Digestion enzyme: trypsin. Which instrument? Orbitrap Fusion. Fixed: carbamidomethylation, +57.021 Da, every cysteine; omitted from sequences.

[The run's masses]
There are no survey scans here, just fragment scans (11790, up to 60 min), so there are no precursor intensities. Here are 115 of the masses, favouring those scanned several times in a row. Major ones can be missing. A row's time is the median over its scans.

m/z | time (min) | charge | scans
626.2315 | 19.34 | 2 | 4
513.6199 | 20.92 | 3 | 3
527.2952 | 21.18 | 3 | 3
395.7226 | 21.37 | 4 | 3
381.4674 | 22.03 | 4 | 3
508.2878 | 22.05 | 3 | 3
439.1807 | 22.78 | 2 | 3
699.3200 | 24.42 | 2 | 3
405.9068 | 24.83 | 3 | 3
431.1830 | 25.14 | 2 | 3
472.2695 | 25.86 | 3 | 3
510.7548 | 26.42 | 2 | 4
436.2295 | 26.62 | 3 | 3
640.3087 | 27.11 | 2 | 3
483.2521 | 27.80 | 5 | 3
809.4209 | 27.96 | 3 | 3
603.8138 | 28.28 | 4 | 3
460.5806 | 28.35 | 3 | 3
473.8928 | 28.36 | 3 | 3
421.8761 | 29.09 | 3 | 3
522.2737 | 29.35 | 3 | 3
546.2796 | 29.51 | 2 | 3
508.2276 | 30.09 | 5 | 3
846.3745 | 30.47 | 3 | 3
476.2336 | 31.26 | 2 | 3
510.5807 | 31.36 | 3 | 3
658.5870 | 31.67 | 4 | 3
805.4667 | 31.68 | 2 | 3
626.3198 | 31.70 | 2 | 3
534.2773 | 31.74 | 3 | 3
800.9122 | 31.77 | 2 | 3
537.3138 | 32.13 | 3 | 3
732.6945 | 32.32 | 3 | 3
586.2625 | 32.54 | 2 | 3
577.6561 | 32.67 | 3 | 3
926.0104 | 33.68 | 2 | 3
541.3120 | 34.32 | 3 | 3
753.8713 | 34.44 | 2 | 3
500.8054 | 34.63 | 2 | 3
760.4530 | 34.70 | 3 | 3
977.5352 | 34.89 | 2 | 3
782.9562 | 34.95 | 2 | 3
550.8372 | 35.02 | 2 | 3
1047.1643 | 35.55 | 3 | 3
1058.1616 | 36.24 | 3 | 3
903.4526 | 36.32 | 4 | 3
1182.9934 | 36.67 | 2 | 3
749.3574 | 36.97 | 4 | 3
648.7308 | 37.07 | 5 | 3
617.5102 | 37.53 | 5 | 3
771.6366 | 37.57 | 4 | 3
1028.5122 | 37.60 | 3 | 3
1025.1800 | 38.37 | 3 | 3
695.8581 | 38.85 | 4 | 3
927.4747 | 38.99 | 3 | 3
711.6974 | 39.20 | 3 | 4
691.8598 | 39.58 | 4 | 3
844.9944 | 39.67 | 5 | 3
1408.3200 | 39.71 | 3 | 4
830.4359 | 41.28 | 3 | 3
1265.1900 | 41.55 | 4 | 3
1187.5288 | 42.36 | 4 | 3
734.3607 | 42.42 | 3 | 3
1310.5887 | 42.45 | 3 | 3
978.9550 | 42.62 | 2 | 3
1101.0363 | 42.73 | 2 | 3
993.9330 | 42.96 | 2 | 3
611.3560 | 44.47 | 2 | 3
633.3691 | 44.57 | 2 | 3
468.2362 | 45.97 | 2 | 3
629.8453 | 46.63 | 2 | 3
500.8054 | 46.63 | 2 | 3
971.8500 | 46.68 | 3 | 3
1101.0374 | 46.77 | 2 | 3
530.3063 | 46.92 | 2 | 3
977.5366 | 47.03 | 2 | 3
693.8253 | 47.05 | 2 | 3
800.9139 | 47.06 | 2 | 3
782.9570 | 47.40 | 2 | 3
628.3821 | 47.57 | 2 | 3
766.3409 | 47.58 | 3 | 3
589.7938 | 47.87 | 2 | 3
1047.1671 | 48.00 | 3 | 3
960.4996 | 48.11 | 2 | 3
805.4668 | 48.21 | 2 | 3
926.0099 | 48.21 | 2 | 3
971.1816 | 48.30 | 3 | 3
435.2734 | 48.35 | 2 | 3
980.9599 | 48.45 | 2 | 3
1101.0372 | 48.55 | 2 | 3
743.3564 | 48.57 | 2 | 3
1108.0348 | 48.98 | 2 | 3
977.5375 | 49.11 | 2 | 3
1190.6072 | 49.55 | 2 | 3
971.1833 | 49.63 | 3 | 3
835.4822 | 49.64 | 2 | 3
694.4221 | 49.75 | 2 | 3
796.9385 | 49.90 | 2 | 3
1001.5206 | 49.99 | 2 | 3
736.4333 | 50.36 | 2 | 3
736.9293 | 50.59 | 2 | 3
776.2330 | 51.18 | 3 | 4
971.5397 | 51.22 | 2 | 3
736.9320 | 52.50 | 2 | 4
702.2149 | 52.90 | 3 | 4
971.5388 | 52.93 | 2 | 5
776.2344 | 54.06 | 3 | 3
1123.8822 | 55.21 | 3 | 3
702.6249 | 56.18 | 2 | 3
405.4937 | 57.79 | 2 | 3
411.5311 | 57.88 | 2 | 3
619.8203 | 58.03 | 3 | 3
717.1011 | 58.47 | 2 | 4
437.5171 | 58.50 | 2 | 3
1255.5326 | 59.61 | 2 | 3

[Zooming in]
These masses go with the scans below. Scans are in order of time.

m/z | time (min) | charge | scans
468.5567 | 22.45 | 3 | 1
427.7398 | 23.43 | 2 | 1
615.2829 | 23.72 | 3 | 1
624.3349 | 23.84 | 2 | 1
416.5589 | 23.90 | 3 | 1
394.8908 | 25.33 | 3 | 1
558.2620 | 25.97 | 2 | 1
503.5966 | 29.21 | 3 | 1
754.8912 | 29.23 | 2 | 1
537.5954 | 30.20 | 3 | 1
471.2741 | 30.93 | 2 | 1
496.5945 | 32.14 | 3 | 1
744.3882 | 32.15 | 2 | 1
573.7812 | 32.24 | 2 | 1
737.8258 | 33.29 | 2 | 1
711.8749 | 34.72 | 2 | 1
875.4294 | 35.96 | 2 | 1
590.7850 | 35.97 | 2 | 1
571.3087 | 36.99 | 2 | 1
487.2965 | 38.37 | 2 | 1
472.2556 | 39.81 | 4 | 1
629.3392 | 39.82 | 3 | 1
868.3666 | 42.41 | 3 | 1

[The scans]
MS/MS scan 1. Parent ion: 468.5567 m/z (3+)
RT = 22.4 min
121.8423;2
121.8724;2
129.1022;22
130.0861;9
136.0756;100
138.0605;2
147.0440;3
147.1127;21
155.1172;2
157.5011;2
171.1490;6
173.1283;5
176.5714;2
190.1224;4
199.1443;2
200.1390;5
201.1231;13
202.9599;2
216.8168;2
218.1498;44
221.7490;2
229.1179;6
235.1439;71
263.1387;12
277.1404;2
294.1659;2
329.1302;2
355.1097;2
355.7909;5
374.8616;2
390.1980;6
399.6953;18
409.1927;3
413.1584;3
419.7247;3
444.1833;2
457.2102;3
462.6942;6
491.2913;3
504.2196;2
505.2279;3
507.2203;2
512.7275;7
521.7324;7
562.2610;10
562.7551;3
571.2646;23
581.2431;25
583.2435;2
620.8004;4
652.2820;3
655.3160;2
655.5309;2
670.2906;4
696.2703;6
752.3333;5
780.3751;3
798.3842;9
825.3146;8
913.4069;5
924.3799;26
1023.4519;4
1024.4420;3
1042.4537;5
Interpreted peaks:
129.1022: y1-18
130.0861: y1-17
136.0756: imm(Y)
147.1127: y1
171.1490: int(VV-28)
199.1443: int(VV)
200.1390: y2-18
201.1231: y2-17
218.1498: y2
229.1179: int(VE)
235.1439: a2
263.1387: b2
294.1659: int(HR)
390.1980: y4
399.6953: y7^2+
409.1927: int(DHR)
444.1833: int(RN(+0.98)GD)
457.2102: y8^2+
505.2279: y5
512.7275: y9-18^2+
521.7324: y9^2+
562.2610: y10-18^2+
562.7551: y10-17^2+
571.2646: y10^2+
620.8004: y11^2+
780.3751: y7-18
798.3842: y7
913.4069: y8
1024.4420: y9-18
1042.4537: y9
Best candidate: YVVEDHRN(+0.98)GDAK 0.99

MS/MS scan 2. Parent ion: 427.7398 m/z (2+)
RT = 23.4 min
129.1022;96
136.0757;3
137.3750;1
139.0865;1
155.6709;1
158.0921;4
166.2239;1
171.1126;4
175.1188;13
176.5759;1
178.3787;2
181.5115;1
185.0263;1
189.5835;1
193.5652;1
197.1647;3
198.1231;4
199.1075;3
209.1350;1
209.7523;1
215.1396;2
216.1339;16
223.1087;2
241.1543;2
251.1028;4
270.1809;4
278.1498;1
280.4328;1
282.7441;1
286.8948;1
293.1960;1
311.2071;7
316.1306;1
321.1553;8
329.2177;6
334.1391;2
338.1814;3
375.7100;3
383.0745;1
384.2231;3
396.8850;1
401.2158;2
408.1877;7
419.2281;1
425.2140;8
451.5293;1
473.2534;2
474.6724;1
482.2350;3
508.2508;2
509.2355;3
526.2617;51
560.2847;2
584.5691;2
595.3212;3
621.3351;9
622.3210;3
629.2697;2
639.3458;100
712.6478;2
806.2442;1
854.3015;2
Interpreted peaks:
136.0757: imm(Y)
158.0921: y1-17
175.1188: y1
198.1231: b2-18
199.1075: b2-17
215.1396: int(LT)
216.1339: b2
223.1087: int(SY-28)
251.1028: int(SY)
311.2071: b3-18
321.1553: y2-17
329.2177: b3
338.1814: y2
375.7100: y6-17^2+
384.2231: y6^2+
408.1877: y3-17
419.2281: precursor-17^2+
425.2140: y3
508.2508: y4-18
509.2355: y4-17
526.2617: y4
621.3351: y5-18
622.3210: y5-17
639.3458: y5
Best candidate: SKLTSYR 0.99

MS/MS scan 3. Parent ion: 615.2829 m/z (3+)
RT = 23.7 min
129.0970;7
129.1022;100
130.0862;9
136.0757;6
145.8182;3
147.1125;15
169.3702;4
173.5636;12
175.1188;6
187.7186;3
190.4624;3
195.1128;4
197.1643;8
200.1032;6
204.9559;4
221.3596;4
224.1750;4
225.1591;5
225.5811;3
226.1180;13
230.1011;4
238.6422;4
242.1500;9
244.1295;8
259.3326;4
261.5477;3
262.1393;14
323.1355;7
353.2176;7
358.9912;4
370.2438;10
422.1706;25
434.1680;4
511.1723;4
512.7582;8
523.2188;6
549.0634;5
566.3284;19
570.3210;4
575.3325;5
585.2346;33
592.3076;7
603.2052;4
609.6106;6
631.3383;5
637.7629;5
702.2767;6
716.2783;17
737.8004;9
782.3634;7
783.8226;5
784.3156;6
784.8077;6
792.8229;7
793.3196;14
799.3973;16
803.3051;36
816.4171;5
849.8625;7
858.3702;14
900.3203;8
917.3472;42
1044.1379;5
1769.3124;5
Interpreted peaks:
129.1022: y1-18
130.0862: y1-17
136.0757: imm(Y)
147.1125: y1
200.1032: int(QA)
224.1750: b2-18
225.1591: b2-17
242.1500: int(LQ)
244.1295: y2-18
262.1393: y2
353.2176: b3-17
370.2438: b3
422.1706: y3
512.7582: b9-17^2+
523.2188: y8^2+
570.3210: b5
585.2346: y4
609.6106: precursor-17^3+
637.7629: y10^2+
702.2767: y11^2+
716.2783: y5
737.8004: y12^2+
782.3634: b7-17
792.8229: y13-18^2+
793.3196: y13-17^2+
799.3973: b7
803.3051: y6
849.8625: y14-17^2+
858.3702: y14^2+
900.3203: y7-17
917.3472: y7
Best candidate: KLQAENDKNSMYCDK 0.99

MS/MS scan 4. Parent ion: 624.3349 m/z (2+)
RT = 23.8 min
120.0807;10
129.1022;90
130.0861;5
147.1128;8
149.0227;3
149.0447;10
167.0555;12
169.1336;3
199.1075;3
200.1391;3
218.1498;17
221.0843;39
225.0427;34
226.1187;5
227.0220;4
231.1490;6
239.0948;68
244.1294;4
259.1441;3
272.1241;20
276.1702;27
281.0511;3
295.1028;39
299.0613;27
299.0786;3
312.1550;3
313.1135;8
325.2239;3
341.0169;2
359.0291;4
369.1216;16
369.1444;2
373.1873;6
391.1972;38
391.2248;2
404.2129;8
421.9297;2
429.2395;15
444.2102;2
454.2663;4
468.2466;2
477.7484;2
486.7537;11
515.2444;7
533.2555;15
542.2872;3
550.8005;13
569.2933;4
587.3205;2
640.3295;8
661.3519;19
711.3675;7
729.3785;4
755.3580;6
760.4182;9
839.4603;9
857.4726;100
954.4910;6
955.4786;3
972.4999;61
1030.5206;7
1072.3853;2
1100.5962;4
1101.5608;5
Interpreted peaks:
120.0807: imm(F)
129.1022: y1-18
130.0861: y1-17
147.1128: y1
200.1391: y2-18
218.1498: y2
244.1294: int(KD)
259.1441: b2-17
276.1702: b2
312.1550: int(DPV)
325.2239: int(PVK)
373.1873: b3-18
391.1972: b3
404.2129: y4
429.2395: y8^2+
444.2102: int(KEGE)
454.2663: int(PVKE)
477.7484: y9-18^2+
486.7537: y9^2+
515.2444: y5-18
533.2555: y5
550.8005: y10^2+
587.3205: b5
640.3295: int(PVKEGE)
661.3519: y6
760.4182: y7
839.4603: y8-18
857.4726: y8
954.4910: y9-18
955.4786: y9-17
972.4999: y9
1030.5206: b9
1100.5962: y10
1101.5608: b10
Best candidate: FKDPVKEGEAK 0.99

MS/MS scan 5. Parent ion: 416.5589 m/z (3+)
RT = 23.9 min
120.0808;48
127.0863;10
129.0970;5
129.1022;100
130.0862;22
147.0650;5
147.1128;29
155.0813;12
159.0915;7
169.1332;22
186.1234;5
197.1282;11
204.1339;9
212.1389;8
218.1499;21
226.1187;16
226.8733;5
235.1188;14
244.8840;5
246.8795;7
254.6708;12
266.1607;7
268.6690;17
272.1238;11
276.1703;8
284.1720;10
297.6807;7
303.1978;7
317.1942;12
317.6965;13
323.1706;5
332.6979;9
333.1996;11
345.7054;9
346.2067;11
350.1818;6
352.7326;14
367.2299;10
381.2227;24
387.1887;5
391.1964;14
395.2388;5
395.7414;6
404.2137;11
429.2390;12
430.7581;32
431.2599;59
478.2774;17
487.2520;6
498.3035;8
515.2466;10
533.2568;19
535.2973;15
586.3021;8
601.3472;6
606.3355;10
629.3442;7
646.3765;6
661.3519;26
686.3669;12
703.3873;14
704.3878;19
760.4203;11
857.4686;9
The same neutral mass as scan 4, at another charge and at about the same time. Recurring here: scan 4's y1, y2, y4, y5, y6, y7, y8 and y8^2+.
Interpreted peaks:
120.0808: imm(F)
129.1022: y1-18
130.0862: y1-17
147.1128: y1
218.1499: y2
276.1703: b2
387.1887: y4-17
391.1964: b3
404.2137: y4
429.2390: y8^2+
515.2466: y5-18
533.2568: y5
661.3519: y6
760.4203: y7
857.4686: y8
Best candidate: FKDPVKEGEAK 0.99

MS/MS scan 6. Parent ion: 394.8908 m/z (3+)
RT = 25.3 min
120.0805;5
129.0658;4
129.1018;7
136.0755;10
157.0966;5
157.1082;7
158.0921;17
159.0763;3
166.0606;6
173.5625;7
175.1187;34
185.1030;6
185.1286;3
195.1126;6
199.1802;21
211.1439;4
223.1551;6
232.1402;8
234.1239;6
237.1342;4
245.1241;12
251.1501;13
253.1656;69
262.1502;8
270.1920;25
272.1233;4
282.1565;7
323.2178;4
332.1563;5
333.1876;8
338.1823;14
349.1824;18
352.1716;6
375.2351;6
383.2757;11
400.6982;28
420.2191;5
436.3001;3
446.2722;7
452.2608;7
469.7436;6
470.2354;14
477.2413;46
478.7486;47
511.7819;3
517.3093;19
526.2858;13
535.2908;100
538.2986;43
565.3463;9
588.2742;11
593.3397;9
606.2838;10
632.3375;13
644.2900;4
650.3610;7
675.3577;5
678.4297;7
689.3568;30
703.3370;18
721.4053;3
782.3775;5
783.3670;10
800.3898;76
Interpreted peaks:
129.0658: int(GA)
157.1082: y1-18
158.0921: y1-17
159.0763: int(AS)
175.1187: y1
195.1126: int(PP)
199.1802: a2
245.1241: y2-17
262.1502: y2
270.1920: int(LR)
332.1563: y3-17
349.1824: y3
352.1716: y7^2+
383.2757: b3
400.6982: y8^2+
420.2191: y4
469.7436: y9-18^2+
470.2354: y9-17^2+
477.2413: y5
478.7486: y9^2+
526.2858: y10-18^2+
535.2908: y10^2+
588.2742: y6-18
606.2838: y6
703.3370: y7
782.3775: y8-18
783.3670: y8-17
800.3898: y8
Best candidate: ILRPPEGASSR 0.99

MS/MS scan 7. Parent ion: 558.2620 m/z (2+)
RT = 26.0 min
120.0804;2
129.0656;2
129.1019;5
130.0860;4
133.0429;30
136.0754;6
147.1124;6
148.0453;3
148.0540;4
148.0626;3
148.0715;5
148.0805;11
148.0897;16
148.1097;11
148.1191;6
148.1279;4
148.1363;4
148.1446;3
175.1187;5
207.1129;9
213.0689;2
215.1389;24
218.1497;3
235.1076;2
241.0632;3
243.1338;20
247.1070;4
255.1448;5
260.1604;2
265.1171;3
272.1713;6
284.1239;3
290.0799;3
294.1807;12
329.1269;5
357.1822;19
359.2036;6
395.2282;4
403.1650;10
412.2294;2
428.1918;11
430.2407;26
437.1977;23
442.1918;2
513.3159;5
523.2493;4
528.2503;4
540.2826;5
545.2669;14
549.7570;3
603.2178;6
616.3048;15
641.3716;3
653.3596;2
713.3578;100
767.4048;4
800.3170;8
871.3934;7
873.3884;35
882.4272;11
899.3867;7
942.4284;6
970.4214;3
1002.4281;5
Interpreted peaks:
133.0429: imm(C(cam))
175.1187: y1
215.1389: a2
243.1338: b2
255.1448: y2-17
272.1713: y2
284.1239: int(PAD)
290.0799: int(EC)
329.1269: int(CPA)
357.1822: y7^2+
359.2036: y3
403.1650: b3
412.2294: y4-18
428.1918: y8-18^2+
430.2407: y4
437.1977: y8^2+
442.1918: int(PADAS)
545.2669: y5
616.3048: y6
713.3578: y7
873.3884: y8
1002.4281: y9
Best candidate: LECPADASPR 0.99

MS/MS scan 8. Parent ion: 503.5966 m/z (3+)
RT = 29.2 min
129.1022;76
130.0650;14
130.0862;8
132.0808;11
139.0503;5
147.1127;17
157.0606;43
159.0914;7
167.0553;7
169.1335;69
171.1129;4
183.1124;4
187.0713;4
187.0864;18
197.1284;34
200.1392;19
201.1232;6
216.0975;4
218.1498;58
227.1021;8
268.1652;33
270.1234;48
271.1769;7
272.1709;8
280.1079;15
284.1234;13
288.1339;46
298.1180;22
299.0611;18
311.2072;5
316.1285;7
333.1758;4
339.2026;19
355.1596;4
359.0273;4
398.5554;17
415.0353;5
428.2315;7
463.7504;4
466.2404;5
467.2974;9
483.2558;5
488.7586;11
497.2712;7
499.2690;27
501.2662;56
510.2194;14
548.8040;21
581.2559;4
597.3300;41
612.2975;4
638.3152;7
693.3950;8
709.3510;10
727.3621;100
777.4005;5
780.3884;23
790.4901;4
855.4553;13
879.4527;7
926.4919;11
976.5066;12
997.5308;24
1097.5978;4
Interpreted peaks:
129.1022: y1-18
130.0862: y1-17
147.1127: y1
159.0914: imm(W)
169.1335: int(PV-28)
171.1129: int(VA)
187.0713: int(AD)
197.1284: int(PV)
200.1392: y2-18
201.1232: y2-17
218.1498: y2
227.1021: int(PE)
268.1652: int(PVA)
271.1769: int(AAK)
284.1234: int(PAD)
288.1339: a2
298.1180: b2-18
316.1285: b2
333.1758: y3
339.2026: int(PVAA)
355.1596: int(PADA)
398.5554: y12^3+
428.2315: y8^2+
463.7504: y9^2+
467.2974: int(PVAAK)
483.2558: y5-18
499.2690: y10^2+
501.2662: y5
510.2194: int(PEPAD)
548.8040: y11^2+
581.2559: int(PEPADA)
597.3300: y12^2+
612.2975: y6-18
709.3510: y7-18
727.3621: y7
855.4553: y8
926.4919: y9
997.5308: y10
Best candidate: EWPVAAKPEPADAK 0.99

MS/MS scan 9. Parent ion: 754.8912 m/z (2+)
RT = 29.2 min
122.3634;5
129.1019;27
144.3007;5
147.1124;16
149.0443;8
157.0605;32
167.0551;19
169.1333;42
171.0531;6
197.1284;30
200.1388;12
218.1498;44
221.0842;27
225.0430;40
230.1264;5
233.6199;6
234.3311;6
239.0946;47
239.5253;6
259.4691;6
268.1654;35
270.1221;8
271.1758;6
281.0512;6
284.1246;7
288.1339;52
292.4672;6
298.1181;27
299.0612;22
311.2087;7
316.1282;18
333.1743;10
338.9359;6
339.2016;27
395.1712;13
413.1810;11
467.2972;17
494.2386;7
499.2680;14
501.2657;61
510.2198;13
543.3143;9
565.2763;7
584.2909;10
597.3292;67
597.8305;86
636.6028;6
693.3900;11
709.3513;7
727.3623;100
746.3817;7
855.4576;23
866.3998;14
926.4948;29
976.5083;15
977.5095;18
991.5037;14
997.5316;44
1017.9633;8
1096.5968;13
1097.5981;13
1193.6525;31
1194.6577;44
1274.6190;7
Same neutral mass as scan 8, at another charge and at about the same time. Recurring here: that scan's y3, y5, y7, y8, y9, y10, y10^2+ and y12^2+.
Interpreted peaks:
129.1019: y1-18
147.1124: y1
169.1333: int(PV-28)
197.1284: int(PV)
200.1388: y2-18
218.1498: y2
268.1654: int(PVA)
271.1758: int(AAK)
284.1246: int(PAD)
288.1339: a2
298.1181: b2-18
316.1282: b2
333.1743: y3
339.2016: int(PVAA)
395.1712: b3-18
413.1810: b3
467.2972: int(PVAAK)
494.2386: b4-18
499.2680: y10^2+
501.2657: y5
510.2198: int(PEPAD)
565.2763: b5-18
597.3292: y12^2+
597.8305: y12^2+ isotope
709.3513: y7-18
727.3623: y7
746.3817: precursor-17^2+
855.4576: y8
926.4948: y9
997.5316: y10
1096.5968: y11
1097.5981: y11 isotope
1193.6525: y12
1194.6577: y12 isotope
Best candidate: EWPVAAKPEPADAK 0.99

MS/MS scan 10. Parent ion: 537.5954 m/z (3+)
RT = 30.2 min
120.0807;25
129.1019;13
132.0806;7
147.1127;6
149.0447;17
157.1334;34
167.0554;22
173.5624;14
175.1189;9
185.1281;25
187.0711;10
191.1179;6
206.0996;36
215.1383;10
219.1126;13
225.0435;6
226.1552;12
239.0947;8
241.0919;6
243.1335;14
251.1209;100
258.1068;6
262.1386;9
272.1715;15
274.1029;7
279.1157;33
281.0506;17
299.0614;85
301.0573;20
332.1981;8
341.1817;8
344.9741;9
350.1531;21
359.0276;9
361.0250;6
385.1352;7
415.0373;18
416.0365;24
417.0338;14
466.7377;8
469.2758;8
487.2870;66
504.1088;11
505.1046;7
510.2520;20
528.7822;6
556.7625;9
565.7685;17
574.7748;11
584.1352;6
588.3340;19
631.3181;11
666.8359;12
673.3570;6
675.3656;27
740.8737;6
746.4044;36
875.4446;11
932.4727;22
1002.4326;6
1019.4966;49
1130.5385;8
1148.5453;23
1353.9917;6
Interpreted peaks:
120.0807: imm(F)
129.1019: y1-18
147.1127: y1
157.1334: int(AL-28)
185.1281: int(AL)
187.0711: int(GE)
191.1179: int(FA-28)
215.1383: int(LE-28)
219.1126: int(FA)
226.1552: int(PK)
243.1335: int(LE)
251.1209: a2
258.1068: int(GEA)
262.1386: y2
274.1029: int(ESG)
279.1157: b2
332.1981: int(FAL)
341.1817: int(PKD)
350.1531: b3
466.7377: y9^2+
469.2758: y4-18
487.2870: y4
510.2520: y10^2+
565.7685: y11-18^2+
574.7748: y11^2+
588.3340: y5
631.3181: y12^2+
666.8359: y13^2+
675.3656: y6
746.4044: y7
875.4446: y8
932.4727: y9
1019.4966: y10
1130.5385: y11-18
1148.5453: y11
Best candidate: MFALESGEASTPKDK 0.99

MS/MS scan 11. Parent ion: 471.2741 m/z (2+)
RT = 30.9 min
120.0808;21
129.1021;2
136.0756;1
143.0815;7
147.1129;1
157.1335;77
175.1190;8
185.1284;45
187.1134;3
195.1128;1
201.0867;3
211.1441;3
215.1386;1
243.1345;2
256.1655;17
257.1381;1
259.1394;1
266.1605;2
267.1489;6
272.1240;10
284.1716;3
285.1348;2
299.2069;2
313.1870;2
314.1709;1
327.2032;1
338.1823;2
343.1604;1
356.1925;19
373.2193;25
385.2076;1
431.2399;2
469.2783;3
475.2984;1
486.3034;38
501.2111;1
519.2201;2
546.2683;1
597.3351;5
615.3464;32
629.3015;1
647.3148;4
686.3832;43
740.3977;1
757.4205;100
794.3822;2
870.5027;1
Interpreted peaks:
143.0815: int(AA)
157.1335: a2
175.1190: y1
185.1284: b2
201.0867: int(AE)
211.1441: int(LP)
215.1386: int(EL-28)
243.1345: int(EL)
256.1655: b3
259.1394: y2-17
272.1240: int(AAE)
299.2069: a4
314.1709: int(AEL)
327.2032: b4
356.1925: y3-17
373.2193: y3
385.2076: int(LAAE)
469.2783: y4-17
486.3034: y4
597.3351: y5-18
615.3464: y5
686.3832: y6
740.3977: y7-17
757.4205: y7
870.5027: y8
Best candidate: ALAAELPTR 0.99

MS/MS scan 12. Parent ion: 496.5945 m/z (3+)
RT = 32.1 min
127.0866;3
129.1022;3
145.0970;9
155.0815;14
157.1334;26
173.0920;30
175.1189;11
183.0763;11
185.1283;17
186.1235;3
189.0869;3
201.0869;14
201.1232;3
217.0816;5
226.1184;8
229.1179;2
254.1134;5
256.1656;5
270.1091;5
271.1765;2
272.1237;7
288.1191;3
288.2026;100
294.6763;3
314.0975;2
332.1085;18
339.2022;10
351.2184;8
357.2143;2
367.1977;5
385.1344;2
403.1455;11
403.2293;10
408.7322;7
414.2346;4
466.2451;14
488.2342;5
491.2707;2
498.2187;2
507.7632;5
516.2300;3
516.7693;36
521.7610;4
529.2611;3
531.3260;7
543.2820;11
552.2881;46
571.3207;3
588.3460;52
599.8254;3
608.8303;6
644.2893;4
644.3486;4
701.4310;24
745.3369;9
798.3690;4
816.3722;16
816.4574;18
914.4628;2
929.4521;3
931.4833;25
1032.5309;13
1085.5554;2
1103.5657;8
Interpreted peaks:
157.1334: int(AL-28)
173.0920: a2
175.1189: y1
183.0763: b2-18
185.1283: int(AL)
186.1235: int(GK)
189.0869: int(TD-28)
201.0869: b2
201.1232: int(DL-28)
217.0816: int(TD)
229.1179: int(DL)
254.1134: b3-18
256.1656: int(AAL)
270.1091: int(ATD-18)
271.1765: y2-17
272.1237: b3
288.1191: int(ATD)
288.2026: y2
294.6763: y5^2+
314.0975: int(TDD-18)
332.1085: int(TDD)
351.2184: y6^2+
357.2143: int(KDL)
367.1977: b4-18
403.1455: int(ATDD)
403.2293: y3
408.7322: y7^2+
414.2346: int(DLGK)
466.2451: y8^2+
507.7632: y9-18^2+
516.7693: y9^2+
531.3260: y4
543.2820: b11^2+
552.2881: y10^2+
571.3207: y5-17
588.3460: y5
599.8254: y11-18^2+
608.8303: y11^2+
644.3486: y12^2+
701.4310: y6
816.4574: y7
914.4628: y8-17
931.4833: y8
1032.5309: y9
1085.5554: b11
1103.5657: y10
Best candidate: EAALATDDLGKDLR 0.99

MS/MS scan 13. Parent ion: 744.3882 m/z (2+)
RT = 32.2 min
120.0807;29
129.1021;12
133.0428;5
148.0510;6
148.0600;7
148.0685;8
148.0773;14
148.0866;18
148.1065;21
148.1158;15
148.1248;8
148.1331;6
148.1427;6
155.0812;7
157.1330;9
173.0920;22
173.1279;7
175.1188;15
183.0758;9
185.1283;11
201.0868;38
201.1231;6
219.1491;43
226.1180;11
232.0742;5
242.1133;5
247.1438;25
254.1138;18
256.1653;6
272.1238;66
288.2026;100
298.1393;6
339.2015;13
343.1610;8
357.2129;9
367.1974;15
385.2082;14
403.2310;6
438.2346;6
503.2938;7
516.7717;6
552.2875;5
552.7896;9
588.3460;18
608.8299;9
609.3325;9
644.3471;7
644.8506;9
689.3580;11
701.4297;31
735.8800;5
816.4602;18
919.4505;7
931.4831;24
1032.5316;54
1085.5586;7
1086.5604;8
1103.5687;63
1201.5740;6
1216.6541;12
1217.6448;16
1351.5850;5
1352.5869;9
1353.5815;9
The same neutral mass as scan 12, in a different charge state and at about the same time. Recurring here: scan 12's y7, y8, y9, y9^2+, y10, y10^2+, y11^2+ and y12^2+.
Interpreted peaks:
157.1330: int(AL-28)
173.0920: a2
175.1188: y1
183.0758: b2-18
185.1283: int(AL)
201.0868: b2
254.1138: b3-18
256.1653: int(AAL)
272.1238: b3
288.2026: y2
357.2129: a4
367.1974: b4-18
385.2082: b4
403.2310: y3
438.2346: b5-18
516.7717: y9^2+
552.2875: y10^2+
588.3460: y5
608.8299: y11^2+
609.3325: y11^2+ isotope
644.3471: y12^2+
644.8506: y12^2+ isotope
701.4297: y6
735.8800: precursor-17^2+
816.4602: y7
931.4831: y8
1032.5316: y9
1103.5687: y10
1216.6541: y11
Best candidate: EAALATDDLGKDLR 0.99
Likely also present: VFVTACTVGDMETEGEGNGKK [z=3] - b2 247.1438, y5 503.2938, y7 689.3580, y9 919.4505, y13 1351.5850

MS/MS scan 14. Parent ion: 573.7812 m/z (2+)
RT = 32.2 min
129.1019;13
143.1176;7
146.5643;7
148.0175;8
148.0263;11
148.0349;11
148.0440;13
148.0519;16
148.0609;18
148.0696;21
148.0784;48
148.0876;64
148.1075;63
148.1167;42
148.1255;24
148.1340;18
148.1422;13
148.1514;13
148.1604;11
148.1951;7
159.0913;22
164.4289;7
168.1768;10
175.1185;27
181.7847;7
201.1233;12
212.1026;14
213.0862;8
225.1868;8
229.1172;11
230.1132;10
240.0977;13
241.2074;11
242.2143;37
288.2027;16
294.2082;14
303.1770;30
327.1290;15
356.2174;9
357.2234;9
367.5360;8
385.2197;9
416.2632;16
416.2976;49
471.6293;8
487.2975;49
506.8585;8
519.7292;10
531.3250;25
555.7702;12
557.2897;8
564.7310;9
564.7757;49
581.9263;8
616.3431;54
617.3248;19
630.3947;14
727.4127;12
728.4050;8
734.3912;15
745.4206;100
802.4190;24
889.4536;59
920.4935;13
Interpreted peaks:
159.0913: imm(W)
175.1185: y1
230.1132: a2
240.0977: b2-18
303.1770: y3
327.1290: b3-18
416.2632: y4
487.2975: y5
564.7757: precursor-18^2+
616.3431: y6
802.4190: y7
889.4536: y8
Best candidate: QESWEAIGAR 0.99

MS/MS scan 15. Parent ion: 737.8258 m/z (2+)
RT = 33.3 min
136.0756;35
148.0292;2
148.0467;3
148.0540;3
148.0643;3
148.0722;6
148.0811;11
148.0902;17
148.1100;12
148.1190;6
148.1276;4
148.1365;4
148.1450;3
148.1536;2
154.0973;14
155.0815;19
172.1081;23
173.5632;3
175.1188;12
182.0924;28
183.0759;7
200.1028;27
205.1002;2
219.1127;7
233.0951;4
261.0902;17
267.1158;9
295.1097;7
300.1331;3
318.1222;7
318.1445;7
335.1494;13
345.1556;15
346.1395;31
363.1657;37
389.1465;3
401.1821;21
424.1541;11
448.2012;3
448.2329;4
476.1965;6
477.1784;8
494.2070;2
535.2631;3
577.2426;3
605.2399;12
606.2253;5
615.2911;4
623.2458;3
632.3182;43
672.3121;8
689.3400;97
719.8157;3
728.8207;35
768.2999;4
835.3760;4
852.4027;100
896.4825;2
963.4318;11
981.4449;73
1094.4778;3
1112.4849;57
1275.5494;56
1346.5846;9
Interpreted peaks:
136.0756: imm(Y)
155.0815: int(GP)
172.1081: a2
175.1188: y1
182.0924: b2-18
183.0759: b2-17
200.1028: b2
233.0951: int(ME-28)
261.0902: int(ME)
267.1158: int(YM-28)
295.1097: int(YM)
318.1222: y2-17
318.1445: int(YGP)
335.1494: y2
345.1556: b3-18
346.1395: b3-17
363.1657: b3
424.1541: int(YME)
448.2329: y3
476.1965: b4-18
477.1784: b4-17
494.2070: b4
535.2631: y4
605.2399: b5-18
606.2253: b5-17
615.2911: y5-17
623.2458: b5
632.3182: y5
672.3121: y6-17
689.3400: y6
728.8207: precursor-18^2+
768.2999: b6-18
835.3760: y7-17
852.4027: y7
963.4318: y8-18
981.4449: y8
1094.4778: y9-18
1112.4849: y9
1275.5494: y10
1346.5846: y11
Best candidate: QAYMEYGPSICR 0.99

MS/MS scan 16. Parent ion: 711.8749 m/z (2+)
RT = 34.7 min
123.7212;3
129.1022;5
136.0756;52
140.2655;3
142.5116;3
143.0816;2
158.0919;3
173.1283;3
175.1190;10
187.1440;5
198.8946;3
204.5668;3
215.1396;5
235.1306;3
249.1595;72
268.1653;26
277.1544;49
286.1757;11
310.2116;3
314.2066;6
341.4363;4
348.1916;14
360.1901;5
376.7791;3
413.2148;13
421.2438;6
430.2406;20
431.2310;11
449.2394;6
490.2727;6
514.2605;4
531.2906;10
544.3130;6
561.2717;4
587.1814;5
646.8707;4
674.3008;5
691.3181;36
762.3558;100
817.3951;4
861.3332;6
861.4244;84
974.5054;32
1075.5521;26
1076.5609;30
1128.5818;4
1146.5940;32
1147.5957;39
Interpreted peaks:
136.0756: imm(Y)
158.0919: y1-17
175.1190: y1
187.1440: int(TL-28)
215.1396: int(TL)
249.1595: a2
268.1653: int(LAT-18)
277.1544: b2
286.1757: int(LAT)
314.2066: int(TLV)
348.1916: b3
413.2148: y4-17
421.2438: a4
430.2406: y4
431.2310: b4-18
449.2394: b4
514.2605: y5-17
531.2906: y5
544.3130: b5-18
691.3181: y6
762.3558: y7
861.4244: y8
974.5054: y9
1075.5521: y10
1076.5609: y10 isotope
1128.5818: y11-18
1146.5940: y11
1147.5957: y11 isotope
Best candidate: YLATLVACTPASR 0.99

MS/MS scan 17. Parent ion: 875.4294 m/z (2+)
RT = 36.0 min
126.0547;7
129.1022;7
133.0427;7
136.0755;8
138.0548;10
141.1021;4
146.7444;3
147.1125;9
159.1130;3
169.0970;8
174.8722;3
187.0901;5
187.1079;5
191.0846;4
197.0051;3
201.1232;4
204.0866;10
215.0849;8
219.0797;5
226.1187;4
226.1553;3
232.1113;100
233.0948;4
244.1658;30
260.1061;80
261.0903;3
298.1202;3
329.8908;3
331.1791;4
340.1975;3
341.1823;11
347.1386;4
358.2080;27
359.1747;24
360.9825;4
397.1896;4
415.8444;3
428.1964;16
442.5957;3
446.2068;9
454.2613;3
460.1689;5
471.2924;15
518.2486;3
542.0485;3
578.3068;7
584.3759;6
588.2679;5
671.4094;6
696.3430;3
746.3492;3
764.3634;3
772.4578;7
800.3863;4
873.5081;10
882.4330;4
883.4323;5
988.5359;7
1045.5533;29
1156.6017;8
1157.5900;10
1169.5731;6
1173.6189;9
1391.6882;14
Interpreted peaks:
129.1022: y1-18
133.0427: a1
147.1125: y1
159.1130: int(VS-28)
169.0970: int(VS-18)
187.1079: int(VS)
191.0846: int(SM-28)
201.1232: int(SI)
219.0797: int(SM)
226.1553: y2-18
232.1113: a2
244.1658: y2
260.1061: b2
331.1791: a3
340.1975: y3-18
341.1823: y3-17
347.1386: int(SMQ)
358.2080: y3
359.1747: b3
428.1964: b4-18
446.2068: b4
454.2613: y4-17
471.2924: y4
578.3068: y11-18^2+
584.3759: y5
671.4094: y6
696.3430: y13^2+
772.4578: y7
873.5081: y8
988.5359: y9
1045.5533: y10
1173.6189: y11
1391.6882: y13
Best candidate: CVVSMQGN(+0.98)TTSIINPK 0.99

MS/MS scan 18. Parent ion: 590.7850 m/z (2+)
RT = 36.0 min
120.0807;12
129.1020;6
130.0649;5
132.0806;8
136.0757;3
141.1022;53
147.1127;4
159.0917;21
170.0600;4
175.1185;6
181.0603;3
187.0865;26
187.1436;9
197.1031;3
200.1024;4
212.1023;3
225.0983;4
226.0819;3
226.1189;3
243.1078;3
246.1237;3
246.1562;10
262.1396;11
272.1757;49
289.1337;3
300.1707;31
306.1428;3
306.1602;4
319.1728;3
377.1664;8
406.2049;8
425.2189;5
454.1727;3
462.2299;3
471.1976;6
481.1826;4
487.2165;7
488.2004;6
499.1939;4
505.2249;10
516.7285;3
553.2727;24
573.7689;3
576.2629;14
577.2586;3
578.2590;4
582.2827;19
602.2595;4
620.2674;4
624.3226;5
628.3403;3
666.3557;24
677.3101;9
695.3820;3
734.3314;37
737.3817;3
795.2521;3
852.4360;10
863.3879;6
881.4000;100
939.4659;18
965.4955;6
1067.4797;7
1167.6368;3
Interpreted peaks:
120.0807: imm(F)
129.1020: y1-18
147.1127: y1
159.0917: imm(W)
200.1024: int(AQ)
262.1396: y2
272.1757: a2
300.1707: b2
306.1428: int(FGT)
377.1664: y3
487.2165: y4-18
488.2004: y4-17
505.2249: y4
576.2629: y5
677.3101: y6
734.3314: y7
863.3879: y8-18
881.4000: y8
1067.4797: y9
Best candidate: LWFGTAQDDK 0.99

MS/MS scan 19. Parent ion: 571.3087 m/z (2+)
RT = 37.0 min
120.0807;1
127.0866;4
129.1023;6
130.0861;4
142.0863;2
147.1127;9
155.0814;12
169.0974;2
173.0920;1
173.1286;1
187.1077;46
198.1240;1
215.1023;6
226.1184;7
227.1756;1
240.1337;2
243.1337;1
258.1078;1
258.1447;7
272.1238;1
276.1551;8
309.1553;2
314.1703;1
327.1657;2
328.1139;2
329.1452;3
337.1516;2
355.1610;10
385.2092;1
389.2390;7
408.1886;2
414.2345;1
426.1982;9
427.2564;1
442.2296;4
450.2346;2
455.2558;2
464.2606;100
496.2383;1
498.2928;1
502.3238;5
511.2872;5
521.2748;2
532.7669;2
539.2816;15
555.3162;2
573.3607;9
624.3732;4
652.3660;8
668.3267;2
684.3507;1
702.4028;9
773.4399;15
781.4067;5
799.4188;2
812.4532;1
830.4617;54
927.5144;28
Interpreted peaks:
127.0866: int(PG-28)
129.1023: y1-18
130.0861: y1-17
147.1127: y1
155.0814: int(PG)
187.1077: a2
215.1023: b2
226.1184: int(PGA)
227.1756: int(LL)
243.1337: int(LE)
258.1078: int(GAE)
258.1447: y2-18
272.1238: int(AEA)
276.1551: y2
314.1703: int(EAL)
329.1452: int(GAEA)
355.1610: int(PGAE)
385.2092: int(AEAL)
389.2390: y3
426.1982: int(PGAEA)
427.2564: int(EALL)
455.2558: y9-18^2+
464.2606: y9^2+
502.3238: y4
539.2816: int(PGAEAL)
573.3607: y5
702.4028: y6
773.4399: y7
812.4532: y8-18
830.4617: y8
927.5144: y9
Best candidate: DVPGAEALLEK 0.99

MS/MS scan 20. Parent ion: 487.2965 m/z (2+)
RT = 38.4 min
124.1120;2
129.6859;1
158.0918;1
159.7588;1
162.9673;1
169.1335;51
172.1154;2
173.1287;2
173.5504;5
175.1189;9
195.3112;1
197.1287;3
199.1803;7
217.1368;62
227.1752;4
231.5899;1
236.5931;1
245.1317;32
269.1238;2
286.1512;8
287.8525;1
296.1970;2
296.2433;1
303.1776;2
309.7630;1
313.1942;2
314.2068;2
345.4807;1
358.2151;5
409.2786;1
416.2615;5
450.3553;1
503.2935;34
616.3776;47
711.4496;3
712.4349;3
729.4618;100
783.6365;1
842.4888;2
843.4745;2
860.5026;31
Interpreted peaks:
158.0918: y1-17
175.1189: y1
199.1803: int(LL-28)
217.1368: a2
227.1752: int(LL)
245.1317: b2
286.1512: y2-17
296.1970: int(LLS-18)
303.1776: y2
314.2068: int(LLS)
358.2151: b3
416.2615: y3
503.2935: y4
616.3776: y5
711.4496: y6-18
712.4349: y6-17
729.4618: y6
842.4888: y7-18
843.4745: y7-17
860.5026: y7
Best candidate: IMLLSLQR 0.99

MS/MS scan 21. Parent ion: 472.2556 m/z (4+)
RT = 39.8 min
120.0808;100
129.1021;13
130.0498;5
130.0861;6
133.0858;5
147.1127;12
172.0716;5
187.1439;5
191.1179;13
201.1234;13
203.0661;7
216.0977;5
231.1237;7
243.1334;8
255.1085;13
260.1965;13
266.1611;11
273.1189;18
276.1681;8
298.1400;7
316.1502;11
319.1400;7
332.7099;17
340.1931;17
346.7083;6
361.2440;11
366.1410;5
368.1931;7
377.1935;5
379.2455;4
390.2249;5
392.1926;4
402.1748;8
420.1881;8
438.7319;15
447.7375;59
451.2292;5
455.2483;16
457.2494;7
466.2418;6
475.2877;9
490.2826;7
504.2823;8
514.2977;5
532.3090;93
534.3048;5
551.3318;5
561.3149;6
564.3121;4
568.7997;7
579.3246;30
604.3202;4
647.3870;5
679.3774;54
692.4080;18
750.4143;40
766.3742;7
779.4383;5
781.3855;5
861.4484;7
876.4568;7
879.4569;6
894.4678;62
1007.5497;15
Interpreted peaks:
120.0808: imm(F)
129.1021: y1-18
130.0861: y1-17
147.1127: y1
172.0716: int(GN)
201.1234: int(LS)
203.0661: int(SD)
216.0977: int(NT)
243.1334: int(LE)
255.1085: int(GNT-18)
260.1965: y2
266.1611: b2
273.1189: int(GNT)
298.1400: int(LSD-18)
316.1502: int(LSD)
319.1400: int(FGN)
340.1931: y6^2+
346.7083: b6^2+
361.2440: y3
377.1935: b3-18
390.2249: b7^2+
420.1881: int(FGNT)
438.7319: b8-18^2+
447.7375: b8^2+
451.2292: int(HEAL)
466.2418: b4
475.2877: y4
504.2823: b9^2+
514.2977: y5-18
532.3090: y5
551.3318: a5
561.3149: b5-18
568.7997: b10^2+
579.3246: b5
604.3202: b11^2+
679.3774: y6
692.4080: b6
750.4143: y7
779.4383: b7
861.4484: y8-18
876.4568: b8-18
879.4569: y8
894.4678: b8
1007.5497: b9
Best candidate: KHEALLSDLEAFGNTIK 0.99

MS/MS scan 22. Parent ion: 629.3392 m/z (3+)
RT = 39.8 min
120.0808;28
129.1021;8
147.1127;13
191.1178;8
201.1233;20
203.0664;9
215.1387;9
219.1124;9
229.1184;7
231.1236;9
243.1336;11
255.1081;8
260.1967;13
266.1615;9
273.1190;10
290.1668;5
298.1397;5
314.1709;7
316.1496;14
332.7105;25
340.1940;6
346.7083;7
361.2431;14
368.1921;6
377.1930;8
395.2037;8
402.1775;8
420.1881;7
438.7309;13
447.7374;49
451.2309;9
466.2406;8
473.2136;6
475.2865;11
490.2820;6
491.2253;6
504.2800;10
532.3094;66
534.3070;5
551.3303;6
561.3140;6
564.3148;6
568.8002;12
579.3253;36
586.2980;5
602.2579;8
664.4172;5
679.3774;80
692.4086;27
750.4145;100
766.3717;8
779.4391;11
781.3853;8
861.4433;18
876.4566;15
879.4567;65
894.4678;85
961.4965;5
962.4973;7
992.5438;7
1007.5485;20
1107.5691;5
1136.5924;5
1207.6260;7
Same neutral mass as scan 21, at another charge and at about the same time. Shared peaks include that scan's y2, y3, y4, y5, y6, y6^2+, y7 and y8.
Interpreted peaks:
120.0808: imm(F)
129.1021: y1-18
147.1127: y1
191.1178: int(AF-28)
201.1233: int(LS)
203.0664: int(SD)
215.1387: int(TI)
219.1124: int(AF)
229.1184: int(DL)
243.1336: int(LE)
255.1081: int(GNT-18)
260.1967: y2
266.1615: b2
273.1190: int(GNT)
290.1668: b5^2+
298.1397: int(LSD-18)
314.1709: int(EAL)
316.1496: int(LSD)
340.1940: y6^2+
346.7083: b6^2+
361.2431: y3
377.1930: b3-18
395.2037: b3
420.1881: int(FGNT)
438.7309: b8-18^2+
447.7374: b8^2+
451.2309: int(HEAL)
466.2406: b4
475.2865: y4
504.2800: b9^2+
532.3094: y5
551.3303: a5
561.3140: b5-18
568.8002: b10^2+
579.3253: b5
664.4172: a6
679.3774: y6
692.4086: b6
750.4145: y7
779.4391: b7
861.4433: y8-18
876.4566: b8-18
879.4567: y8
894.4678: b8
992.5438: y9
1007.5485: b9
1107.5691: y10
1136.5924: b10
1207.6260: b11
Best candidate: KHEALLSDLEAFGNTIK 0.99

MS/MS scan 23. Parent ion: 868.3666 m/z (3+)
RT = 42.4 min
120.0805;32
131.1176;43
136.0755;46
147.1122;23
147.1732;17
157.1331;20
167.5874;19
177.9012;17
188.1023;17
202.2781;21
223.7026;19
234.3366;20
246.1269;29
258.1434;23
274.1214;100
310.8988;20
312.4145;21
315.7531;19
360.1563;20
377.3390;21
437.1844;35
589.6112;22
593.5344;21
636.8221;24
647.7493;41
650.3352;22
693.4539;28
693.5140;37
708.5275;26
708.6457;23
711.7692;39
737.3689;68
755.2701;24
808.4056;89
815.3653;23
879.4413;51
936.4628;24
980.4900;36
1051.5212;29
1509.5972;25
Interpreted peaks: no assignments
Best candidate: none found

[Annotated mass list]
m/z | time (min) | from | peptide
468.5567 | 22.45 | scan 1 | YVVEDHRN(+0.98)GDAK
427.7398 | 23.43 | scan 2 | SKLTSYR
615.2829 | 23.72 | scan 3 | KLQAENDKNSMYCDK
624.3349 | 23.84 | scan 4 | FKDPVKEGEAK
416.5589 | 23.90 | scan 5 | FKDPVKEGEAK
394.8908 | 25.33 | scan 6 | ILRPPEGASSR
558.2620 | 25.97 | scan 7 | LECPADASPR
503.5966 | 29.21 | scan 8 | EWPVAAKPEPADAK
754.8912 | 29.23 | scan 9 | EWPVAAKPEPADAK
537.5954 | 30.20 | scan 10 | MFALESGEASTPKDK
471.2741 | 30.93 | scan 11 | ALAAELPTR
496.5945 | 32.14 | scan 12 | EAALATDDLGKDLR
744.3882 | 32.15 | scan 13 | EAALATDDLGKDLR
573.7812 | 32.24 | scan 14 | QESWEAIGAR
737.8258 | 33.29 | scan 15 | QAYMEYGPSICR
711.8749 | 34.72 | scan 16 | YLATLVACTPASR
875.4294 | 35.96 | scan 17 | CVVSMQGN(+0.98)TTSIINPK
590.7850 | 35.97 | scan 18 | LWFGTAQDDK
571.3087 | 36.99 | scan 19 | DVPGAEALLEK
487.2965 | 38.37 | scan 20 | IMLLSLQR
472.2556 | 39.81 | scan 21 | KHEALLSDLEAFGNTIK
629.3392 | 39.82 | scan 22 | KHEALLSDLEAFGNTIK
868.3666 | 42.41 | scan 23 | unknown